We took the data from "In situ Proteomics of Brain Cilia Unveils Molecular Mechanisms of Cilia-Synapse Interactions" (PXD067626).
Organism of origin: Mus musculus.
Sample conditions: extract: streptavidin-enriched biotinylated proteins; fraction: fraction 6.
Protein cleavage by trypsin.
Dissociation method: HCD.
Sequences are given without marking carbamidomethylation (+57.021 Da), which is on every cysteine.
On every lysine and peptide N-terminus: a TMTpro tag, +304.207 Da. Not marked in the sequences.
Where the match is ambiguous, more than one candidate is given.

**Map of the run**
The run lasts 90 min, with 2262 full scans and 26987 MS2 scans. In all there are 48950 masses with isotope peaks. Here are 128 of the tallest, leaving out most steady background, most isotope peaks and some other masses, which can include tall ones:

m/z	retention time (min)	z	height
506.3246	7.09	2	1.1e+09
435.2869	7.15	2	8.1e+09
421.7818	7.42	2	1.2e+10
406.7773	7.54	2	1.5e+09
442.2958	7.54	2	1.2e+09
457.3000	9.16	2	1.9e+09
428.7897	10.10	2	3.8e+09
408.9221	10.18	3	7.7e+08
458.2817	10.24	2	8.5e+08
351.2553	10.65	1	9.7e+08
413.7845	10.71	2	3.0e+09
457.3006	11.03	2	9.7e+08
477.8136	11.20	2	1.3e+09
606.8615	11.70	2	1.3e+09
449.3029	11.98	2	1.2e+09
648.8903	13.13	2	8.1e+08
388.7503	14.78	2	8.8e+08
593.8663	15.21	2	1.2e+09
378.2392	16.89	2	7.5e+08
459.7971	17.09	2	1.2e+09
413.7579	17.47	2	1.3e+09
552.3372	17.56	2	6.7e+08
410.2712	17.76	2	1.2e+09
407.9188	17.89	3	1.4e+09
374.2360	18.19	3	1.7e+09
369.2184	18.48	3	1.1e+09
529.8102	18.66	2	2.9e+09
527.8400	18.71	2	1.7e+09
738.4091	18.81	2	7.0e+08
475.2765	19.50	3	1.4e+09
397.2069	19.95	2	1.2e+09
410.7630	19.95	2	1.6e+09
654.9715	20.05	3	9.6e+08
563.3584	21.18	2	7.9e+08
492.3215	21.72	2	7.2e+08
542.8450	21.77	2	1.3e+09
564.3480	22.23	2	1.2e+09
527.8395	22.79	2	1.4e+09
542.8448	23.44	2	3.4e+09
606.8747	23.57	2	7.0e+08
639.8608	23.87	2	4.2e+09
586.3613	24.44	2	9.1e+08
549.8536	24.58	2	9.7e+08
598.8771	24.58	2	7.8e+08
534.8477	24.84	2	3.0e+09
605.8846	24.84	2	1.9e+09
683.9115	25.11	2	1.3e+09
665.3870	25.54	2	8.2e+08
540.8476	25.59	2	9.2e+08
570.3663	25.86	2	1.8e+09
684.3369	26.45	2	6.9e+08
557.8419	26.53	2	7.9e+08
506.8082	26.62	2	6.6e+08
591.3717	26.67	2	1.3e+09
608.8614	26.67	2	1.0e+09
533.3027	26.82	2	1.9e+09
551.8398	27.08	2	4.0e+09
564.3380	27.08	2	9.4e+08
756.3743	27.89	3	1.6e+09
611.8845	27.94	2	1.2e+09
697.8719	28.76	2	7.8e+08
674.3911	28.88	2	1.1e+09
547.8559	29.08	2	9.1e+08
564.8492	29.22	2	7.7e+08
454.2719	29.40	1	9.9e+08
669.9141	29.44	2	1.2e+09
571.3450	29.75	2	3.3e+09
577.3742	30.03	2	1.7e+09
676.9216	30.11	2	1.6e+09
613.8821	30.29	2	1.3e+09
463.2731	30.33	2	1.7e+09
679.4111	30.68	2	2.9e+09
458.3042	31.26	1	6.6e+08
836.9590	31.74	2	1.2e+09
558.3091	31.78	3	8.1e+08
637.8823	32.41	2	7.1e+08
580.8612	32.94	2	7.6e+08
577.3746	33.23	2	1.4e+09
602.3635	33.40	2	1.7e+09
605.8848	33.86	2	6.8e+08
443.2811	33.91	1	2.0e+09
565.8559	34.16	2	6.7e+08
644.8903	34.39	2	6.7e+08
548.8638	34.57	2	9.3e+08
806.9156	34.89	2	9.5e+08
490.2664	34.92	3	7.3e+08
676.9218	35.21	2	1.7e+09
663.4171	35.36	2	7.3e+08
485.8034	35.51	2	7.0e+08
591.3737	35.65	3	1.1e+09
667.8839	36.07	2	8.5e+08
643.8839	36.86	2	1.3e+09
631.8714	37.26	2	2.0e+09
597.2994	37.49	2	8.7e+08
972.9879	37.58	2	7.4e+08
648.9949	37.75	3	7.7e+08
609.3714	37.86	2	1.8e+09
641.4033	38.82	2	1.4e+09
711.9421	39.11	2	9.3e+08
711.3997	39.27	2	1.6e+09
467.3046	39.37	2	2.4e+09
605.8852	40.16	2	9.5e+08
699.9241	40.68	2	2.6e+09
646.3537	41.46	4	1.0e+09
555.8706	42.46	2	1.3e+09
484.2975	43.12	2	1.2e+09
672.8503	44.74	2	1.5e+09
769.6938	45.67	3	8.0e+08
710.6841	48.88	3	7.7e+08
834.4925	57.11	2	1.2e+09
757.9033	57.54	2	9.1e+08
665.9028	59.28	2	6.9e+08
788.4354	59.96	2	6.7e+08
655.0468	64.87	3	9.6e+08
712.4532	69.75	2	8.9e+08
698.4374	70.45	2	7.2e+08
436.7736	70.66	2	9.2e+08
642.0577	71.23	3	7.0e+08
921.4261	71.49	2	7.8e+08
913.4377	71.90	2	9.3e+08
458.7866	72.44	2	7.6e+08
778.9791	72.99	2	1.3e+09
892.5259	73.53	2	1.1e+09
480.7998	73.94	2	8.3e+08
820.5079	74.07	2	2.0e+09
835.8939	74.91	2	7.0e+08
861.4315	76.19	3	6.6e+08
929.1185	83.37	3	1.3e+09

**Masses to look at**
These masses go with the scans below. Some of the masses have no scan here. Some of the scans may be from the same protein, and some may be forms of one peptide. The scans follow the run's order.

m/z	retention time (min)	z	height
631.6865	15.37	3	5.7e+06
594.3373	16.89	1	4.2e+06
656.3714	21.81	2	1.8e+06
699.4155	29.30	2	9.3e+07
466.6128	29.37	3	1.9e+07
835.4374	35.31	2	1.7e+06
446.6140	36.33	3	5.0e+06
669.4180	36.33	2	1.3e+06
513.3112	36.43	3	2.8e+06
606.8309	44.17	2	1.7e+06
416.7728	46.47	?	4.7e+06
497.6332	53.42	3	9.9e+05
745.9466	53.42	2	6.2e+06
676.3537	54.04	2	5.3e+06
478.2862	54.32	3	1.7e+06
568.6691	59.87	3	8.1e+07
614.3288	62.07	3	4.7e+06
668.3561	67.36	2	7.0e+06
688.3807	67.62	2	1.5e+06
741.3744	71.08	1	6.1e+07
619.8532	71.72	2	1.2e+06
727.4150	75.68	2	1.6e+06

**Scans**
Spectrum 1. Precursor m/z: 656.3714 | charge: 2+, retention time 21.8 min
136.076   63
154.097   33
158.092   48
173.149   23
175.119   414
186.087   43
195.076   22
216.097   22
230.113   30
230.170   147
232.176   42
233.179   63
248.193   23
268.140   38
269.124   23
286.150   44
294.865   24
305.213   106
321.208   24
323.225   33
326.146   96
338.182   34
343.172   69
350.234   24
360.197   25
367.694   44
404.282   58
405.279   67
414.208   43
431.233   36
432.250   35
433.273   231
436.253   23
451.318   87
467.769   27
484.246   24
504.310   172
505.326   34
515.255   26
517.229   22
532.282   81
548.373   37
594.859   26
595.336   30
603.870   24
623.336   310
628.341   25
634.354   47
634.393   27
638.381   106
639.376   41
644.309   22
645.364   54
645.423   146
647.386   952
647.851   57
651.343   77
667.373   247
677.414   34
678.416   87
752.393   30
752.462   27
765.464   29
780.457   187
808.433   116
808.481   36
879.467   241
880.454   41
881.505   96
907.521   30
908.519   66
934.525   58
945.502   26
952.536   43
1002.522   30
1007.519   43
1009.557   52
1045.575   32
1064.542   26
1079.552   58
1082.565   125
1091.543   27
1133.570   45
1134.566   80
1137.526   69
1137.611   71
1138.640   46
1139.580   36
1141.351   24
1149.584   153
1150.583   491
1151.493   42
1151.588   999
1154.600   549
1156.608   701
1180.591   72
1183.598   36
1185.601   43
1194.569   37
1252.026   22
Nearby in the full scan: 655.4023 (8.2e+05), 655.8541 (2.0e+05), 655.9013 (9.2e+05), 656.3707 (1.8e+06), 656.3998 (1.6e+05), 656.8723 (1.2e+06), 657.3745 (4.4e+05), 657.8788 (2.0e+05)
Likeliest peptide: QAYLTAGQR
Assignment confidence: confident
Next best: nothing close
From: Chronophin (Pdxp, P60487)
Marked peaks: 136.076 (Imm-Y); 158.092 (y1-17); 175.119 (y1); 230.113 (internal TAG); 286.150 (y2-17); 305.213 (tag ion); 343.172 (y3-17); 360.197 (y3); 405.279 (a1); 414.208 (y4-17); 431.233 (y4); 433.273 (b1); 504.310 (b2); 515.255 (y5-17); 532.282 (y5); 628.341 (y6-17); 639.376 (a3); 645.364 (y6); 647.851 (precursor-17^2+); 667.373 (b3); 752.462 (a4); 780.457 (b4); 808.433 (y7); 879.467 (y8); 881.505 (b5); 934.525 (b6-18); 952.536 (b6); 1009.557 (b7); 1137.611 (b8)

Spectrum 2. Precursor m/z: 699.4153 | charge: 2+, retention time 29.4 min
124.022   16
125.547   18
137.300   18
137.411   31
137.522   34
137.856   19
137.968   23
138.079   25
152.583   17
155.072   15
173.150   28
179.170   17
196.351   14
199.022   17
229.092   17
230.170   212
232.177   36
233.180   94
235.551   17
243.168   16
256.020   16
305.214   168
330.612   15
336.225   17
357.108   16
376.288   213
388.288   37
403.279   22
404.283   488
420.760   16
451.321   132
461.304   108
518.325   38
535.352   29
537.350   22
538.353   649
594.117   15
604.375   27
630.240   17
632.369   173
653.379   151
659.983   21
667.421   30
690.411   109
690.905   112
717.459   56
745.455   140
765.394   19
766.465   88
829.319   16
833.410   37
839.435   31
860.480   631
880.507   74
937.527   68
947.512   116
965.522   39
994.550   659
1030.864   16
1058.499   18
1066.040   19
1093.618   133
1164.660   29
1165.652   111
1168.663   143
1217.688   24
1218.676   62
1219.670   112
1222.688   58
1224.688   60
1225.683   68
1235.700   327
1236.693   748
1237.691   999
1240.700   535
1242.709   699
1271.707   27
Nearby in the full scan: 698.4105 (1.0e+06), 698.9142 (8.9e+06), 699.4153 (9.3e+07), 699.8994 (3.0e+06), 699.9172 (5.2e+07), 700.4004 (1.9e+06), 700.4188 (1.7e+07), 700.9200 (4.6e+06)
Likeliest peptide: VGGNLDSK
Assignment confidence: confident
Next best: nothing close
From: Glutamate receptor 2 (Gria2, P23819) (or a close relative)
Marked peaks: 229.092 (internal GGN); 305.214 (tag ion); 376.288 (a1); 404.283 (b1); 451.321 (y1); 461.304 (b2); 518.325 (b3); 538.353 (y2); 604.375 (a4); 632.369 (b4); 653.379 (y3); 690.411 (precursor-18^2+); 690.905 (precursor-17^2+); 717.459 (a5); 745.455 (b5); 766.465 (y4); 860.480 (b6); 880.507 (y5); 937.527 (y6); 947.512 (b7); 994.550 (y7)

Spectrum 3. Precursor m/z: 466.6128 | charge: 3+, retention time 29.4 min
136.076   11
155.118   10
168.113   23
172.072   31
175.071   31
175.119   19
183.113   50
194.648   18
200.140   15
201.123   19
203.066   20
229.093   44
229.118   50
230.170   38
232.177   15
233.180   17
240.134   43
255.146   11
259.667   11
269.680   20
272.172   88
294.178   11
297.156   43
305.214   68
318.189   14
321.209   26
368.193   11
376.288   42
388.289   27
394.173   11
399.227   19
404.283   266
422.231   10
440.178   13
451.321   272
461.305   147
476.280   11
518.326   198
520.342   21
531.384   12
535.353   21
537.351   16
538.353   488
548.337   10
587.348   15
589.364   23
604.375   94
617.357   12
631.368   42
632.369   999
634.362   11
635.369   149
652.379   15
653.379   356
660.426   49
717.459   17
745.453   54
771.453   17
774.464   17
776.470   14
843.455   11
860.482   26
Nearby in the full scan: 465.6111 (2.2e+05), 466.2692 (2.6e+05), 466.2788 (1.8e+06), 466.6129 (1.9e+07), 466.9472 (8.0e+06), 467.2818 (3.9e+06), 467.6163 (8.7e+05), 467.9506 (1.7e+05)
The same neutral mass as scan 2, at another charge and at about the same time. Shared peaks include that scan's b2, b3, b4, b5, b6, y1, y2 and y3.
Likeliest peptide: VGGNLDSK
Assignment confidence: confident
Next best: nothing close
From: Glutamate receptor 2 (Gria2, P23819) (or a close relative)
Marked peaks: 172.072 (internal GN); 175.071 (internal DS-28); 201.123 (internal LD-28); 203.066 (internal DS); 229.093 (internal GGN); 229.118 (internal LD); 269.680 (y2^2+); 305.214 (tag ion); 318.189 (y3-18^2+); 376.288 (a1); 404.283 (b1); 451.321 (y1); 461.305 (b2); 518.326 (b3); 520.342 (y2-18); 538.353 (y2); 604.375 (a4); 632.369 (b4); 635.369 (y3-18); 653.379 (y3); 717.459 (a5); 745.453 (b5); 843.455 (b6-17); 860.482 (b6)

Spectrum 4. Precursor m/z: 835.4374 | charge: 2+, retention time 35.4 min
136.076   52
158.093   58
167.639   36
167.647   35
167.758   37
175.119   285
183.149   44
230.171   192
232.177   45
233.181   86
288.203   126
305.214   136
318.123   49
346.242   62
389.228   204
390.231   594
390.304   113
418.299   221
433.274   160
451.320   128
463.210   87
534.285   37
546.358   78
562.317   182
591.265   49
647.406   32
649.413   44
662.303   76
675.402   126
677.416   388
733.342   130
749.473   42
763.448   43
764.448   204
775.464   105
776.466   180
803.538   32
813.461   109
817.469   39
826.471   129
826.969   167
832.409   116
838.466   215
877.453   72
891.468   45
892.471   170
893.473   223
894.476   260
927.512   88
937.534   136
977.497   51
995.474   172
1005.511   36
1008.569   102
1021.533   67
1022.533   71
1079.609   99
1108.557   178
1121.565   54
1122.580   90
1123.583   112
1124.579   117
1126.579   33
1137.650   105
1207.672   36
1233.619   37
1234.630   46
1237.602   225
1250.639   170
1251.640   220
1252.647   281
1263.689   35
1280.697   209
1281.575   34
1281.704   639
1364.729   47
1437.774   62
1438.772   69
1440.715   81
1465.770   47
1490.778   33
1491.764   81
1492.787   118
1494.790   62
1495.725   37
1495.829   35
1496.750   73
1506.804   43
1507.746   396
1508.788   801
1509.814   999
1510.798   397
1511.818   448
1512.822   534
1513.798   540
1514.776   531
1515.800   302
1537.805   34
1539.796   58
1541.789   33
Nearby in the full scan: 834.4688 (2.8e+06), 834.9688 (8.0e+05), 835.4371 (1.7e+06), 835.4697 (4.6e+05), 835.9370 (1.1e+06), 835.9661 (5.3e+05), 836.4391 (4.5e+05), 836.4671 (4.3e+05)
Likeliest peptide: QELYVAAQGACR
Assignment confidence: confident
Next best: nothing close
From: Agrin (Agrn, A2ASQ1)
Marked peaks: 136.076 (Imm-Y); 158.093 (y1-17); 175.119 (y1); 305.214 (tag ion); 318.123 (y2-17); 433.274 (b1); 463.210 (y4); 562.317 (b2); 591.265 (y5); 647.406 (a3); 662.303 (y6); 675.402 (b3); 733.342 (y7); 832.409 (y8); 838.466 (b4); 937.534 (b5); 995.474 (y9); 1008.569 (b6); 1079.609 (b7); 1108.557 (y10); 1207.672 (b8); 1237.602 (y11)

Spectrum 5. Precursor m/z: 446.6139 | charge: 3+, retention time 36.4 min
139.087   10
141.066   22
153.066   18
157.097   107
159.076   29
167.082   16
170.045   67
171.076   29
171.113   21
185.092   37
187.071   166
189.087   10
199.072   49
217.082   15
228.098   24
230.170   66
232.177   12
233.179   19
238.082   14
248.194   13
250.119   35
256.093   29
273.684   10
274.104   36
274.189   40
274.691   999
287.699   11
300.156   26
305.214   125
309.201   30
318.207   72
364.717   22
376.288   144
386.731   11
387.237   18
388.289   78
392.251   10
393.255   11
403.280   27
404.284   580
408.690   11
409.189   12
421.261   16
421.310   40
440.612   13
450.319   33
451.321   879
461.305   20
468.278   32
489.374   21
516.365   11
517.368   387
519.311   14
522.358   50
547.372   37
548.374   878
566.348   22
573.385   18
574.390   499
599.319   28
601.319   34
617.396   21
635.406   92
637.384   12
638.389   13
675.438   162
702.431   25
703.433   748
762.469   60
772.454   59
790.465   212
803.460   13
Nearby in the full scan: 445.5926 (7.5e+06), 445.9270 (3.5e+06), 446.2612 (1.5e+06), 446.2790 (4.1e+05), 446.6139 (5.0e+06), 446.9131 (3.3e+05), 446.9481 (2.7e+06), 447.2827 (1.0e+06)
Likeliest peptide: VLGESPK
Assignment confidence: confident
Next best: nothing close
From: Agrin (Agrn, A2ASQ1)
Marked peaks: 157.097 (internal SP-28); 159.076 (internal GE-28); 167.082 (internal SP-18); 171.113 (internal LG); 185.092 (internal SP); 187.071 (internal GE); 189.087 (internal ES-28); 199.072 (internal ES-18); 217.082 (internal ES); 256.093 (internal GES-18); 274.104 (internal GES); 274.691 (y2^2+); 300.156 (internal LGE); 305.214 (tag ion); 309.201 (y3-18^2+); 318.207 (y3^2+); 376.288 (a1); 404.284 (b1); 440.612 (precursor-18^3+); 451.321 (y1); 489.374 (a2); 517.368 (b2); 548.374 (y2); 574.390 (b3); 617.396 (y3-18); 635.406 (y3); 675.438 (a4); 703.433 (b4); 762.469 (a5); 772.454 (b5-18); 790.465 (b5); 803.460 (y5-18)

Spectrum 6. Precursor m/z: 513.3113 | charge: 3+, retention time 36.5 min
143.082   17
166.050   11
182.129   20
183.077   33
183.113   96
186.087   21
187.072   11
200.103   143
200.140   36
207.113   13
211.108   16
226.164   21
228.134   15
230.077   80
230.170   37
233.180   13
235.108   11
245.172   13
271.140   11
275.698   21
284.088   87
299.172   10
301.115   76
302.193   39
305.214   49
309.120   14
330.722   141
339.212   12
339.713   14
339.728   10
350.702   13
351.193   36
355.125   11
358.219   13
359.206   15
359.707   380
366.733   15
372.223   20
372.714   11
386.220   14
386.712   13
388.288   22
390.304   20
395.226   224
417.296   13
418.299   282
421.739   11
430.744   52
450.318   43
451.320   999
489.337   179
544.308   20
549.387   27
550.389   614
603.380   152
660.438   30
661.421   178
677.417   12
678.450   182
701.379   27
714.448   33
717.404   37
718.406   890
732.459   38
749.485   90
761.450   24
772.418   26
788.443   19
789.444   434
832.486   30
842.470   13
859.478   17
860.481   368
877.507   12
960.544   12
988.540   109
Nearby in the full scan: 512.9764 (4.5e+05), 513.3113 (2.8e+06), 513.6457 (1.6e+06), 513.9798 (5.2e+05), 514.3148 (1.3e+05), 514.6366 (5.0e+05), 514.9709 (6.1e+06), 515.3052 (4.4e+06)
Likeliest peptide: LANDAAQVK
Assignment confidence: confident
Next best: nothing close
From: ATP-dependent translocase ABCB1 (Abcb1a, P21447)
Marked peaks: 143.082 (internal AA); 186.087 (internal AN); 187.072 (internal DA); 200.103 (internal AQ); 200.140 (internal QV-28); 226.164 (y1^2+); 228.134 (internal QV); 230.077 (internal ND); 271.140 (internal AAQ); 275.698 (y2^2+); 299.172 (internal AQV); 301.115 (internal AND); 305.214 (tag ion); 339.728 (y3^2+); 366.733 (y4-17^2+); 390.304 (a1); 418.299 (b1); 451.320 (y1); 489.337 (b2); 550.389 (y2); 603.380 (b3); 660.438 (y3-18); 661.421 (y3-17); 678.450 (y3); 701.379 (b4-17); 718.406 (b4); 732.459 (y4-17); 749.485 (y4); 761.450 (a5); 772.418 (b5-17); 789.444 (b5); 832.486 (a6); 842.470 (b6-18); 860.481 (b6); 960.544 (a7); 988.540 (b7)

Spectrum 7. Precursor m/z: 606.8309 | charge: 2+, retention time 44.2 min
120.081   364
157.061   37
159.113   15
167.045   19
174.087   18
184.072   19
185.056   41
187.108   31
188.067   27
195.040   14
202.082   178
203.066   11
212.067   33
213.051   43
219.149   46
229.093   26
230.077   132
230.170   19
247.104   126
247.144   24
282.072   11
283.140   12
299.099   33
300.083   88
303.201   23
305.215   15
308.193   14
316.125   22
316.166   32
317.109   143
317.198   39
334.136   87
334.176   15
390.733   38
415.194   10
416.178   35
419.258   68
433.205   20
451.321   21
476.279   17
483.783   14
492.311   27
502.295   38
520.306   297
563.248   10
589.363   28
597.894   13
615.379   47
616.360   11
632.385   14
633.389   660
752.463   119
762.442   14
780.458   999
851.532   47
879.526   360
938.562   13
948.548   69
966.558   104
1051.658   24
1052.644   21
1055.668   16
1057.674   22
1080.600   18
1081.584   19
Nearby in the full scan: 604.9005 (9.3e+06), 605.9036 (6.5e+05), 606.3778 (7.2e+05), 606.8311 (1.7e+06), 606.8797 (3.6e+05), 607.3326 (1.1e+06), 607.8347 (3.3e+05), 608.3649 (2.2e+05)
Likeliest peptide: NTLFVSNN
Assignment confidence: confident
Next best: nothing close
From: Chronophin (Pdxp, P60487)
Marked peaks: 120.081 (Imm-F); 159.113 (internal VS-28); 174.087 (internal SN-28); 184.072 (internal SN-18); 187.108 (internal VS); 202.082 (internal SN); 219.149 (internal FV-28); 229.093 (y2-18); 230.077 (y2-17); 247.104 (y2); 247.144 (internal FV); 305.215 (tag ion); 316.125 (y3-18); 316.166 (internal FVS-18); 317.109 (y3-17); 334.136 (y3); 334.176 (internal FVS); 415.194 (y4-18); 416.178 (y4-17); 419.258 (b1); 433.205 (y4); 492.311 (a2); 502.295 (b2-18); 520.306 (b2); 563.248 (y5-17); 615.379 (b3-18); 616.360 (b3-17); 633.389 (b3); 752.463 (a4); 762.442 (b4-18); 780.458 (b4); 851.532 (a5); 879.526 (b5); 938.562 (a6); 948.548 (b6-18); 966.558 (b6); 1080.600 (b7)

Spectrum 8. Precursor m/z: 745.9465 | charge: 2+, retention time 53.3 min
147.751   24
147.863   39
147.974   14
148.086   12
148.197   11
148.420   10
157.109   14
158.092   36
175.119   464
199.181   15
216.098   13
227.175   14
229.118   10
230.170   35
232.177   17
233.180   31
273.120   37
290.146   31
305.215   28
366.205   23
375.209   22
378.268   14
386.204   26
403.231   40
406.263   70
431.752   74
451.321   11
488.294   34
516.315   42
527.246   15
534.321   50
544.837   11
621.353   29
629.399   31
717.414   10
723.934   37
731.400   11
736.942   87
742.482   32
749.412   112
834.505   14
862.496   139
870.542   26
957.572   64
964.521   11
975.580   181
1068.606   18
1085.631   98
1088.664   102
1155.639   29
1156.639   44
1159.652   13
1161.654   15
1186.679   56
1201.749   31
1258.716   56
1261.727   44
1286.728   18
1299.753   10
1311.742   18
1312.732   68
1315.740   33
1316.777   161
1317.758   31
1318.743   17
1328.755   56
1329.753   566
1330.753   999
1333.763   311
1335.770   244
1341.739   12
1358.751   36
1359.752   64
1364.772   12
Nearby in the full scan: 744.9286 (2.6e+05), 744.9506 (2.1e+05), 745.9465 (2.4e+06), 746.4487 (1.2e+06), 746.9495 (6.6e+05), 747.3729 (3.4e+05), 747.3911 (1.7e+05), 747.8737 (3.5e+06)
Likeliest peptide: TQSQLLIIDR
Assignment confidence: confident
Next best: nothing close
From: Syntaxin-binding protein 3 (Stxbp3, Q60770)
Marked peaks: 157.109 (y1-18); 158.092 (y1-17); 175.119 (y1); 273.120 (y2-17); 290.146 (y2); 305.215 (tag ion); 378.268 (a1); 386.204 (y3-17); 403.231 (y3); 406.263 (b1); 516.315 (y4); 534.321 (b2); 621.353 (b3); 629.399 (y5); 731.400 (b4-18); 736.942 (precursor-18^2+); 742.482 (y6); 749.412 (b4); 834.505 (a5); 862.496 (b5); 870.542 (y7); 957.572 (y8); 975.580 (b6); 1068.606 (y9-17); 1085.631 (y9); 1088.664 (b7); 1201.749 (b8); 1299.753 (b9-17); 1316.777 (b9)

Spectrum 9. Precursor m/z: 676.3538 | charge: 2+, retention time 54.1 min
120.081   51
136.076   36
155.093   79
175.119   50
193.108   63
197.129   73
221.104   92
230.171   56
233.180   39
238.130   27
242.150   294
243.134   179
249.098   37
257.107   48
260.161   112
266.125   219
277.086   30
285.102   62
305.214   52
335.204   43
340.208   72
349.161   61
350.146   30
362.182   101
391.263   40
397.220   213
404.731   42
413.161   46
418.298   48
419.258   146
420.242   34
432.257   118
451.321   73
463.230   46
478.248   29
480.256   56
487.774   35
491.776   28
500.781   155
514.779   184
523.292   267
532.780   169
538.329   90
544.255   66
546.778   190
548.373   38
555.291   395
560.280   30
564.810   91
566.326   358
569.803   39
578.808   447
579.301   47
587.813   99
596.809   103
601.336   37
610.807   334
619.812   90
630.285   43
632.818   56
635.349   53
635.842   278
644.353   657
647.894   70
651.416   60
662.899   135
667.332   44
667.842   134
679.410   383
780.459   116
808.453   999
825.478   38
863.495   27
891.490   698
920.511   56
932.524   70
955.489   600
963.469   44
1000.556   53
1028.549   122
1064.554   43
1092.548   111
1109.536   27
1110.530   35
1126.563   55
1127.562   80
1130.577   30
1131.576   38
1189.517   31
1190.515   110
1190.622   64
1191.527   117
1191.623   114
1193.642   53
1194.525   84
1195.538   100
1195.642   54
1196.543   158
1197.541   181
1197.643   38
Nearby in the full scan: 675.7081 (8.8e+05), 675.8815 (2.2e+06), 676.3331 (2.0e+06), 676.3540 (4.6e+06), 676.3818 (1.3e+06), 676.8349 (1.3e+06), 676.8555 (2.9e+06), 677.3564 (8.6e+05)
Likeliest peptide: NFLEM(ox)HQL
Assignment confidence: confident
Next best: nothing close
From: Phosphoserine aminotransferase (Psat1, Q99K85)
Marked peaks: 120.081 (Imm-F); 242.150 (y2-18); 243.134 (y2-17); 260.161 (y2); 305.214 (tag ion); 391.263 (a1); 397.220 (y3); 413.161 (internal M(ox)HQ); 419.258 (b1); 480.256 (y4-64); 538.329 (a2); 544.255 (y4); 546.778 (b6^2+); 566.326 (b2); 610.807 (b7^2+); 644.353 (precursor-64^2+); 651.416 (a3); 667.842 (precursor-17^2+); 679.410 (b3); 780.459 (a4); 808.453 (b4); 891.490 (b5-64); 955.489 (b5); 1028.549 (b6-64); 1064.554 (a6); 1092.548 (b6)

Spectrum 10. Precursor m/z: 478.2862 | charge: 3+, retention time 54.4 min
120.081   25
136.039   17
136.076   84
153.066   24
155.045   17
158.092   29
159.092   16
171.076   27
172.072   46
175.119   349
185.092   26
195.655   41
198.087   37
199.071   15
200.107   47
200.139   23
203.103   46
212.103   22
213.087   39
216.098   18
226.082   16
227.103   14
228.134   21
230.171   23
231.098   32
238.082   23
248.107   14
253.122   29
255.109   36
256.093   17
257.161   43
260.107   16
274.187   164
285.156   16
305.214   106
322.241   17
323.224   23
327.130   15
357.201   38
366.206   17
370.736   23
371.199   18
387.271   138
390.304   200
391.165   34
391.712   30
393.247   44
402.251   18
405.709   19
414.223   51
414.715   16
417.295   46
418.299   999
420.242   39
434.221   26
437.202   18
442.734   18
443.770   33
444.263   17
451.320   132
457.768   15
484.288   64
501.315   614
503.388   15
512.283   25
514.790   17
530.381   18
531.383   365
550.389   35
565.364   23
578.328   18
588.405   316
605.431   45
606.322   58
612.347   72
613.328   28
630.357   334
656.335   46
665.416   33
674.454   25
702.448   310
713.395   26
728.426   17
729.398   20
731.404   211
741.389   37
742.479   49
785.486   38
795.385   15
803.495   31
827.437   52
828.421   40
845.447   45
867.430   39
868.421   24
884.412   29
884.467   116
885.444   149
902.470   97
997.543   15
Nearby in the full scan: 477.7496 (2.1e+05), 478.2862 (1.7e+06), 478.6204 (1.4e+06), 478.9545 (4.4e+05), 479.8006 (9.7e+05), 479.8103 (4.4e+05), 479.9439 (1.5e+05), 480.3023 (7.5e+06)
Likeliest peptide: IIGNTENLVR
Assignment confidence: confident
Next best: nothing close
From: Phosphoserine aminotransferase (Psat1, Q99K85)
Marked peaks: 158.092 (y1-17); 172.072 (internal GN); 175.119 (y1); 198.087 (internal NT-18); 200.139 (internal NL-28); 203.103 (internal TE-28); 213.087 (internal TE-18); 216.098 (internal NT); 228.134 (internal NL); 231.098 (internal TE); 257.161 (y2-17); 274.187 (y2); 285.156 (internal IGN); 305.214 (tag ion); 357.201 (y6-18^2+); 366.206 (y6^2+); 387.271 (y3); 390.304 (a1); 414.223 (y7-18^2+); 414.715 (y7-17^2+); 418.299 (b1); 442.734 (y8-18^2+); 484.288 (y4-17); 501.315 (y4); 503.388 (a2); 531.383 (b2); 588.405 (b3); 612.347 (y5-18); 613.328 (y5-17); 630.357 (y5); 674.454 (a4); 702.448 (b4); 713.395 (y6-18); 731.404 (y6); 785.486 (b5-18); 803.495 (b5); 827.437 (y7-18); 828.421 (y7-17); 845.447 (y7); 885.444 (y8-17); 902.470 (y8); 997.543 (y9-18)

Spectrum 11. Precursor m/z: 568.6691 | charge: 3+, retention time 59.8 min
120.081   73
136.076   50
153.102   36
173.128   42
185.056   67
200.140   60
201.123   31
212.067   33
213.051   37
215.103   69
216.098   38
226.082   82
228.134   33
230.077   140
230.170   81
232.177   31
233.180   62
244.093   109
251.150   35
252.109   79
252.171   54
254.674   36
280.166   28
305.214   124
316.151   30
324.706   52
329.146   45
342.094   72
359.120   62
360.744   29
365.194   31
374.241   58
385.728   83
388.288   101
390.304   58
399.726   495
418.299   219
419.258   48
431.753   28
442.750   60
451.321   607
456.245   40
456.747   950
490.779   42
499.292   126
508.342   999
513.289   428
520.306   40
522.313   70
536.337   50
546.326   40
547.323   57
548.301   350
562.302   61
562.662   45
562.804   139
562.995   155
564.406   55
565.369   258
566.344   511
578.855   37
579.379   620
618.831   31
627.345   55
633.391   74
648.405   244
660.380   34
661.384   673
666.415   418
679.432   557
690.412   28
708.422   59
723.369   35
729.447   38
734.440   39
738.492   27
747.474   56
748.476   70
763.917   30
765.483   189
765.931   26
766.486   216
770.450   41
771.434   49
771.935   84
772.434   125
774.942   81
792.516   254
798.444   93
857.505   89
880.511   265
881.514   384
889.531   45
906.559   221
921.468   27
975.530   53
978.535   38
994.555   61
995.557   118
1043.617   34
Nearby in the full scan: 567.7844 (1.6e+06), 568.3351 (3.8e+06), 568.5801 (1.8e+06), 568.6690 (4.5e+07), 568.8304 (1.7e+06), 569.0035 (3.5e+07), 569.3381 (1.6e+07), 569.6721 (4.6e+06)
Likeliest peptide: NELHNLLDK
Assignment confidence: confident
Next best: nothing close
From: ADP-ribosylation factor-like protein 8A (Arl8a, Q8VEH3) (or a close relative)
Marked peaks: 200.140 (internal NL-28); 228.134 (internal NL); 251.150 (internal LH); 252.109 (internal HN); 305.214 (tag ion); 365.194 (internal LHN); 399.726 (b4^2+); 419.258 (b1); 451.321 (y1); 456.245 (internal NLLD); 456.747 (b5^2+); 513.289 (b6^2+); 520.306 (a2); 522.313 (y6^2+); 548.301 (b2); 562.662 (precursor-18^3+); 562.995 (precursor-17^3+); 566.344 (y2); 578.855 (y7^2+); 618.831 (b8-17^2+); 627.345 (b8^2+); 633.391 (a3); 661.384 (b3); 679.432 (y3); 770.450 (a4); 792.516 (y4); 798.444 (b4); 889.531 (y5-17); 906.559 (y5); 1043.617 (y6)

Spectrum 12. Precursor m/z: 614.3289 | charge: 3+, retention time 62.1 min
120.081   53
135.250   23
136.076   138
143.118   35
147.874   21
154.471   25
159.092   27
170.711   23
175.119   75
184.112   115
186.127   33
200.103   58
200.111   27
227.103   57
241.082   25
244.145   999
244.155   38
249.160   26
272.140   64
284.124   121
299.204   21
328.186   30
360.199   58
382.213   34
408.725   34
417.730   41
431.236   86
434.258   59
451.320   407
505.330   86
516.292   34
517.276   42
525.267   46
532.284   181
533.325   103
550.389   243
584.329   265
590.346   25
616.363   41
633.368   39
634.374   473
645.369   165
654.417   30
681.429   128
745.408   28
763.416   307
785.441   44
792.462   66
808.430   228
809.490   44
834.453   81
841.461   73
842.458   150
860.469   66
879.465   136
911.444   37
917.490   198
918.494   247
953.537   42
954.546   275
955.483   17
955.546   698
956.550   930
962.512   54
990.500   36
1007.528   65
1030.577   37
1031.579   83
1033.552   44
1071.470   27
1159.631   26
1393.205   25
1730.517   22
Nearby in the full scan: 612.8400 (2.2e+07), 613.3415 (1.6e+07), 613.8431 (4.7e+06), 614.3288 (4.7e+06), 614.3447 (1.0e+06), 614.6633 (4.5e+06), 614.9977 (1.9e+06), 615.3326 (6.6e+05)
Compared with scan 1, this peptide measures about 529.24 Da heavier. Recurring here: that scan's y1, y3, y4, y5, y6, y7 and y8. Shifted by that mass: scan 1's b1 to 962.512 (b6 here), b2 to 1033.552 (b7 here).
Likeliest peptide: SLEEAQAYLTAGQR
Assignment confidence: confident
Next best: nothing close
From: Chronophin (Pdxp, P60487)
Marked peaks: 136.076 (Imm-Y); 175.119 (y1); 360.199 (y3); 431.236 (y4); 505.330 (b2); 532.284 (y5); 616.363 (b3-18); 634.374 (b3); 645.369 (y6); 745.408 (b4-18); 763.416 (b4); 808.430 (y7); 834.453 (b5); 879.465 (y8); 962.512 (b6); 990.500 (y9-17); 1007.528 (y9); 1033.552 (b7)

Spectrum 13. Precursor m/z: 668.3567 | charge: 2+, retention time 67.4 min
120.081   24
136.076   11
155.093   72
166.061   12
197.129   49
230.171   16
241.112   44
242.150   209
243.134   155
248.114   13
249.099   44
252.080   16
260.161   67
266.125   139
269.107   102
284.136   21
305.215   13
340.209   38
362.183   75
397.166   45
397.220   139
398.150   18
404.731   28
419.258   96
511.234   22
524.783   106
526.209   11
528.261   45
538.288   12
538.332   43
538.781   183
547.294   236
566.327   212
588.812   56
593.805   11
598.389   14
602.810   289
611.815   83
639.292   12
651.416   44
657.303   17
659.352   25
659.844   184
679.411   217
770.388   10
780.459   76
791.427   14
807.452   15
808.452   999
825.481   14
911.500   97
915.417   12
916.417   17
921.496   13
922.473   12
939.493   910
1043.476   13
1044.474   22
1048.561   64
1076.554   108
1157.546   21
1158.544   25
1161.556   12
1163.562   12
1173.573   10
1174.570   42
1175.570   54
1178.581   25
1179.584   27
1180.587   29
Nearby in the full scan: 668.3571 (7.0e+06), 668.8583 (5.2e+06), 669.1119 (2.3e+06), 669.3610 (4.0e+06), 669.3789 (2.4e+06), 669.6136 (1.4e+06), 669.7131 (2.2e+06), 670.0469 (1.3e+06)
Against scan 9, the neutral mass is about 15.99 Da lighter. Shared peaks include that scan's b1, b2, b3, b4, y2 and y3. Shifted by that mass, divided by the ion's charge: scan 9's b5 to 939.493, b6 to 1076.554, b6^2+ to 538.781, b7^2+ to 602.810, y4 to 528.261.
Likeliest peptide: NFLEMHQL
Assignment confidence: confident
Next best: nothing close
From: Phosphoserine aminotransferase (Psat1, Q99K85)
Marked peaks: 120.081 (Imm-F); 241.112 (internal MH-28); 242.150 (y2-18); 243.134 (y2-17); 260.161 (y2); 266.125 (internal HQ); 269.107 (internal MH); 305.215 (tag ion); 397.166 (internal MHQ); 397.220 (y3); 398.150 (internal EMH); 419.258 (b1); 511.234 (y4-17); 526.209 (internal EMHQ); 528.261 (y4); 538.332 (a2); 538.781 (b6^2+); 566.327 (b2); 593.805 (b7-18^2+); 602.810 (b7^2+); 639.292 (y5-18); 651.416 (a3); 657.303 (y5); 659.352 (precursor-18^2+); 659.844 (precursor-17^2+); 679.411 (b3); 770.388 (y6); 780.459 (a4); 791.427 (b4-17); 808.452 (b4); 911.500 (a5); 922.473 (b5-17); 939.493 (b5); 1048.561 (a6); 1076.554 (b6)

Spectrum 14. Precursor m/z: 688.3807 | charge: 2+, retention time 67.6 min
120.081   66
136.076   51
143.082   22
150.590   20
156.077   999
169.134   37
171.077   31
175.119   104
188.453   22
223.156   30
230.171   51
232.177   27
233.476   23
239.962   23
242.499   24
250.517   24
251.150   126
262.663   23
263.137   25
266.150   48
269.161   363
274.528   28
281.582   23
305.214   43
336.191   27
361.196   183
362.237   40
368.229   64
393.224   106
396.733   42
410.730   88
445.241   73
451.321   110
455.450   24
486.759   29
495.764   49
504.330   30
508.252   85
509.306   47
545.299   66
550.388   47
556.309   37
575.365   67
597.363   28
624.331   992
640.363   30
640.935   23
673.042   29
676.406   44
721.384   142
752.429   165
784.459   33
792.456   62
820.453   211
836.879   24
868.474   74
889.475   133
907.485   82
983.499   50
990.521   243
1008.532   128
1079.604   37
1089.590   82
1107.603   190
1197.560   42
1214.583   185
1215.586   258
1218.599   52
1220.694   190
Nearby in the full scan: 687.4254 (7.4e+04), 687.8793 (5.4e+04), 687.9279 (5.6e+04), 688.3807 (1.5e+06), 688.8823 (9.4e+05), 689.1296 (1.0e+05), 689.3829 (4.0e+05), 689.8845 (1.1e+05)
Likeliest peptide: GFDPVSTVLH
Assignment confidence: confident
Next best: nothing close
From: Syntaxin-binding protein 3 (Stxbp3, Q60770)
Marked peaks: 120.081 (Imm-F); 156.077 (y1); 251.150 (y2-18); 269.161 (y2); 305.214 (tag ion); 362.237 (b1); 368.229 (y3); 509.306 (b2); 556.309 (y5); 597.363 (internal PVSTVL); 624.331 (b3); 721.384 (b4); 752.429 (y7); 792.456 (a5); 820.453 (b5); 889.475 (b6-18); 907.485 (b6); 990.521 (b7-18); 1008.532 (b7); 1079.604 (a8); 1089.590 (b8-18); 1107.603 (b8); 1220.694 (b9)

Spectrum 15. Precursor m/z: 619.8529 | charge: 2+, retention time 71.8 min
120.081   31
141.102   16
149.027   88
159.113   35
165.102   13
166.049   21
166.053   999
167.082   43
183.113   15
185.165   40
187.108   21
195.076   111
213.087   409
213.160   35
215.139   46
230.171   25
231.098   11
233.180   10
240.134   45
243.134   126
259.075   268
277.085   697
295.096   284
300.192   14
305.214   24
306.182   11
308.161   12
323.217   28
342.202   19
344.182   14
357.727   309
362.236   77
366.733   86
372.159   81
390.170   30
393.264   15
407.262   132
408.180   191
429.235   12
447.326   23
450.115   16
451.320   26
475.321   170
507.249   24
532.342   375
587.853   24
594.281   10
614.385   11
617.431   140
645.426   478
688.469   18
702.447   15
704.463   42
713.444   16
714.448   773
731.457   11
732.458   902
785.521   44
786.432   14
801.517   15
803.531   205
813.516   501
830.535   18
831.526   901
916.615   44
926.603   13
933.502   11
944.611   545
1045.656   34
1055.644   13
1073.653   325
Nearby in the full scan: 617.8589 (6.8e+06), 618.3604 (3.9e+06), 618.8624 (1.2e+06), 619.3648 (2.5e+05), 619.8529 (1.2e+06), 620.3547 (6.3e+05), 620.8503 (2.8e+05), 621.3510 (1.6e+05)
Likeliest peptide: GLGISVLEM(ox)
Assignment confidence: confident
Next best: nothing close
From: Phosphoserine aminotransferase (Psat1, Q99K85)
Marked peaks: 159.113 (internal SV-28); 166.053 (y1); 185.165 (internal VL-28); 187.108 (internal SV); 213.160 (internal VL); 215.139 (internal LE-28); 231.098 (y2-64); 243.134 (internal LE); 277.085 (y2-18); 295.096 (y2); 300.192 (internal ISV); 305.214 (tag ion); 342.202 (internal VLE); 344.182 (y3-64); 362.236 (b1); 390.170 (y3-18); 408.180 (y3); 429.235 (internal SVLE); 447.326 (a2); 475.321 (b2); 507.249 (y4); 532.342 (b3); 587.853 (precursor-64^2+); 594.281 (y5); 617.431 (a4); 645.426 (b4); 704.463 (a5); 714.448 (b5-18); 732.458 (b5); 803.531 (a6); 813.516 (b6-18); 831.526 (b6); 916.615 (a7); 926.603 (b7-18); 944.611 (b7); 1045.656 (a8); 1055.644 (b8-18); 1073.653 (b8)

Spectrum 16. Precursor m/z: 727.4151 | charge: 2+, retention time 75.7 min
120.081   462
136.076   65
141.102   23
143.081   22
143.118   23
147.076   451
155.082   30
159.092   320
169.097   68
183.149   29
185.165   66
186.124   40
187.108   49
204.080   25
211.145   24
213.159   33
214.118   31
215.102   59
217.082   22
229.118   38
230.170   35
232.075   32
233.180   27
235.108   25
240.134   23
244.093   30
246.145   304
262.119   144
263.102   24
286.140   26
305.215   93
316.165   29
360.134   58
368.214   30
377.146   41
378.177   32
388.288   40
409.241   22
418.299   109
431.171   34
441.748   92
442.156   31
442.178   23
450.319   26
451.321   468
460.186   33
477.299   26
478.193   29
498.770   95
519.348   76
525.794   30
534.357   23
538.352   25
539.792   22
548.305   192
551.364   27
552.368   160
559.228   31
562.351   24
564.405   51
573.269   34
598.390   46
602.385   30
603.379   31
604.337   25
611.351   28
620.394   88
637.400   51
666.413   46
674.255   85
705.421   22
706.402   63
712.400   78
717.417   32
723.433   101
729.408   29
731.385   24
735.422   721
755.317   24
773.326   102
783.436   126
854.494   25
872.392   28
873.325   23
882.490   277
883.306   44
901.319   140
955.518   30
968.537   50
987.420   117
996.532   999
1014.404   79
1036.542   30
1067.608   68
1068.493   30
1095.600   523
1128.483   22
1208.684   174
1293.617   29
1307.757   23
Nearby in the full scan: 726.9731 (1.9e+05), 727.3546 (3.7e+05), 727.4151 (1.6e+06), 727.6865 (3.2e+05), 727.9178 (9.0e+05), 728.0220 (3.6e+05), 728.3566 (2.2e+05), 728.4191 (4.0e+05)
Likeliest peptide: LTTDFNVIVQ
Assignment confidence: confident
Next best: nothing close
From: Lupus La protein homolog (Ssb, P32067)
Marked peaks: 120.081 (Imm-F); 147.076 (y1); 185.165 (internal VI-28); 186.124 (internal NV-28); 213.159 (internal VI); 214.118 (internal NV); 217.082 (internal TD); 229.118 (y2-17); 235.108 (internal DF-28); 246.145 (y2); 262.119 (internal FN); 263.102 (internal DF); 305.215 (tag ion); 377.146 (internal DFN); 418.299 (b1); 478.193 (internal TDFN); 519.348 (b2); 602.385 (b3-18); 620.394 (b3); 717.417 (b4-18); 735.422 (b4); 854.494 (a5); 882.490 (b5); 968.537 (a6); 996.532 (b6); 1067.608 (a7); 1095.600 (b7); 1208.684 (b8); 1307.757 (b9)

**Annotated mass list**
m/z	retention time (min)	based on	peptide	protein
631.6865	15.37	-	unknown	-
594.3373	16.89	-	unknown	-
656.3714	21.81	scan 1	QAYLTAGQR	Pdxp
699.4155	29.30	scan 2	VGGNLDSK	Gria2 (or a close relative)
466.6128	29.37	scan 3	VGGNLDSK	Gria2 (or a close relative)
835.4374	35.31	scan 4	QELYVAAQGACR	Agrn
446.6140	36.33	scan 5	VLGESPK	Agrn
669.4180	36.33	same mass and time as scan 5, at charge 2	VLGESPK	Agrn
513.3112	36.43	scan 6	LANDAAQVK	Abcb1a
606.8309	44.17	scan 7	NTLFVSNN	Pdxp
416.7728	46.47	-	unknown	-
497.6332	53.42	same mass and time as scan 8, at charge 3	TQSQLLIIDR	Stxbp3
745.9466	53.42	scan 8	TQSQLLIIDR	Stxbp3
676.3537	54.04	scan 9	NFLEM(ox)HQL	Psat1
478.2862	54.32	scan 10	IIGNTENLVR	Psat1
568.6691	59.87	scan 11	NELHNLLDK	Arl8a (or a close relative)
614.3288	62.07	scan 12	SLEEAQAYLTAGQR	Pdxp
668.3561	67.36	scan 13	NFLEMHQL	Psat1
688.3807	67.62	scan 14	GFDPVSTVLH	Stxbp3
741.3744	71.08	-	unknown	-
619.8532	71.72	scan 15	GLGISVLEM(ox)	Psat1
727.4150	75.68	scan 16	LTTDFNVIVQ	Ssb

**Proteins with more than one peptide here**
- Scans 1, 7 and 12: 3 peptides of Chronophin (Pdxp, P60487). These scans cover residues 53-60 and 259-272 of its 292 residues.
- Scans 4 and 5: 2 peptides of Agrin (Agrn, A2ASQ1). These scans cover residues 635-646 and 1628-1634 of its 1950 residues.
- Scans 8 and 14: 2 peptides of Syntaxin-binding protein 3 (Stxbp3, Q60770). These scans cover residues 231-250 of its 592 residues.
- Scans 9, 10, 13 and 15: 3 peptides of Phosphoserine aminotransferase (Psat1, Q99K85). These scans cover residues 34-42, 52-61 and 363-370 of its 370 residues.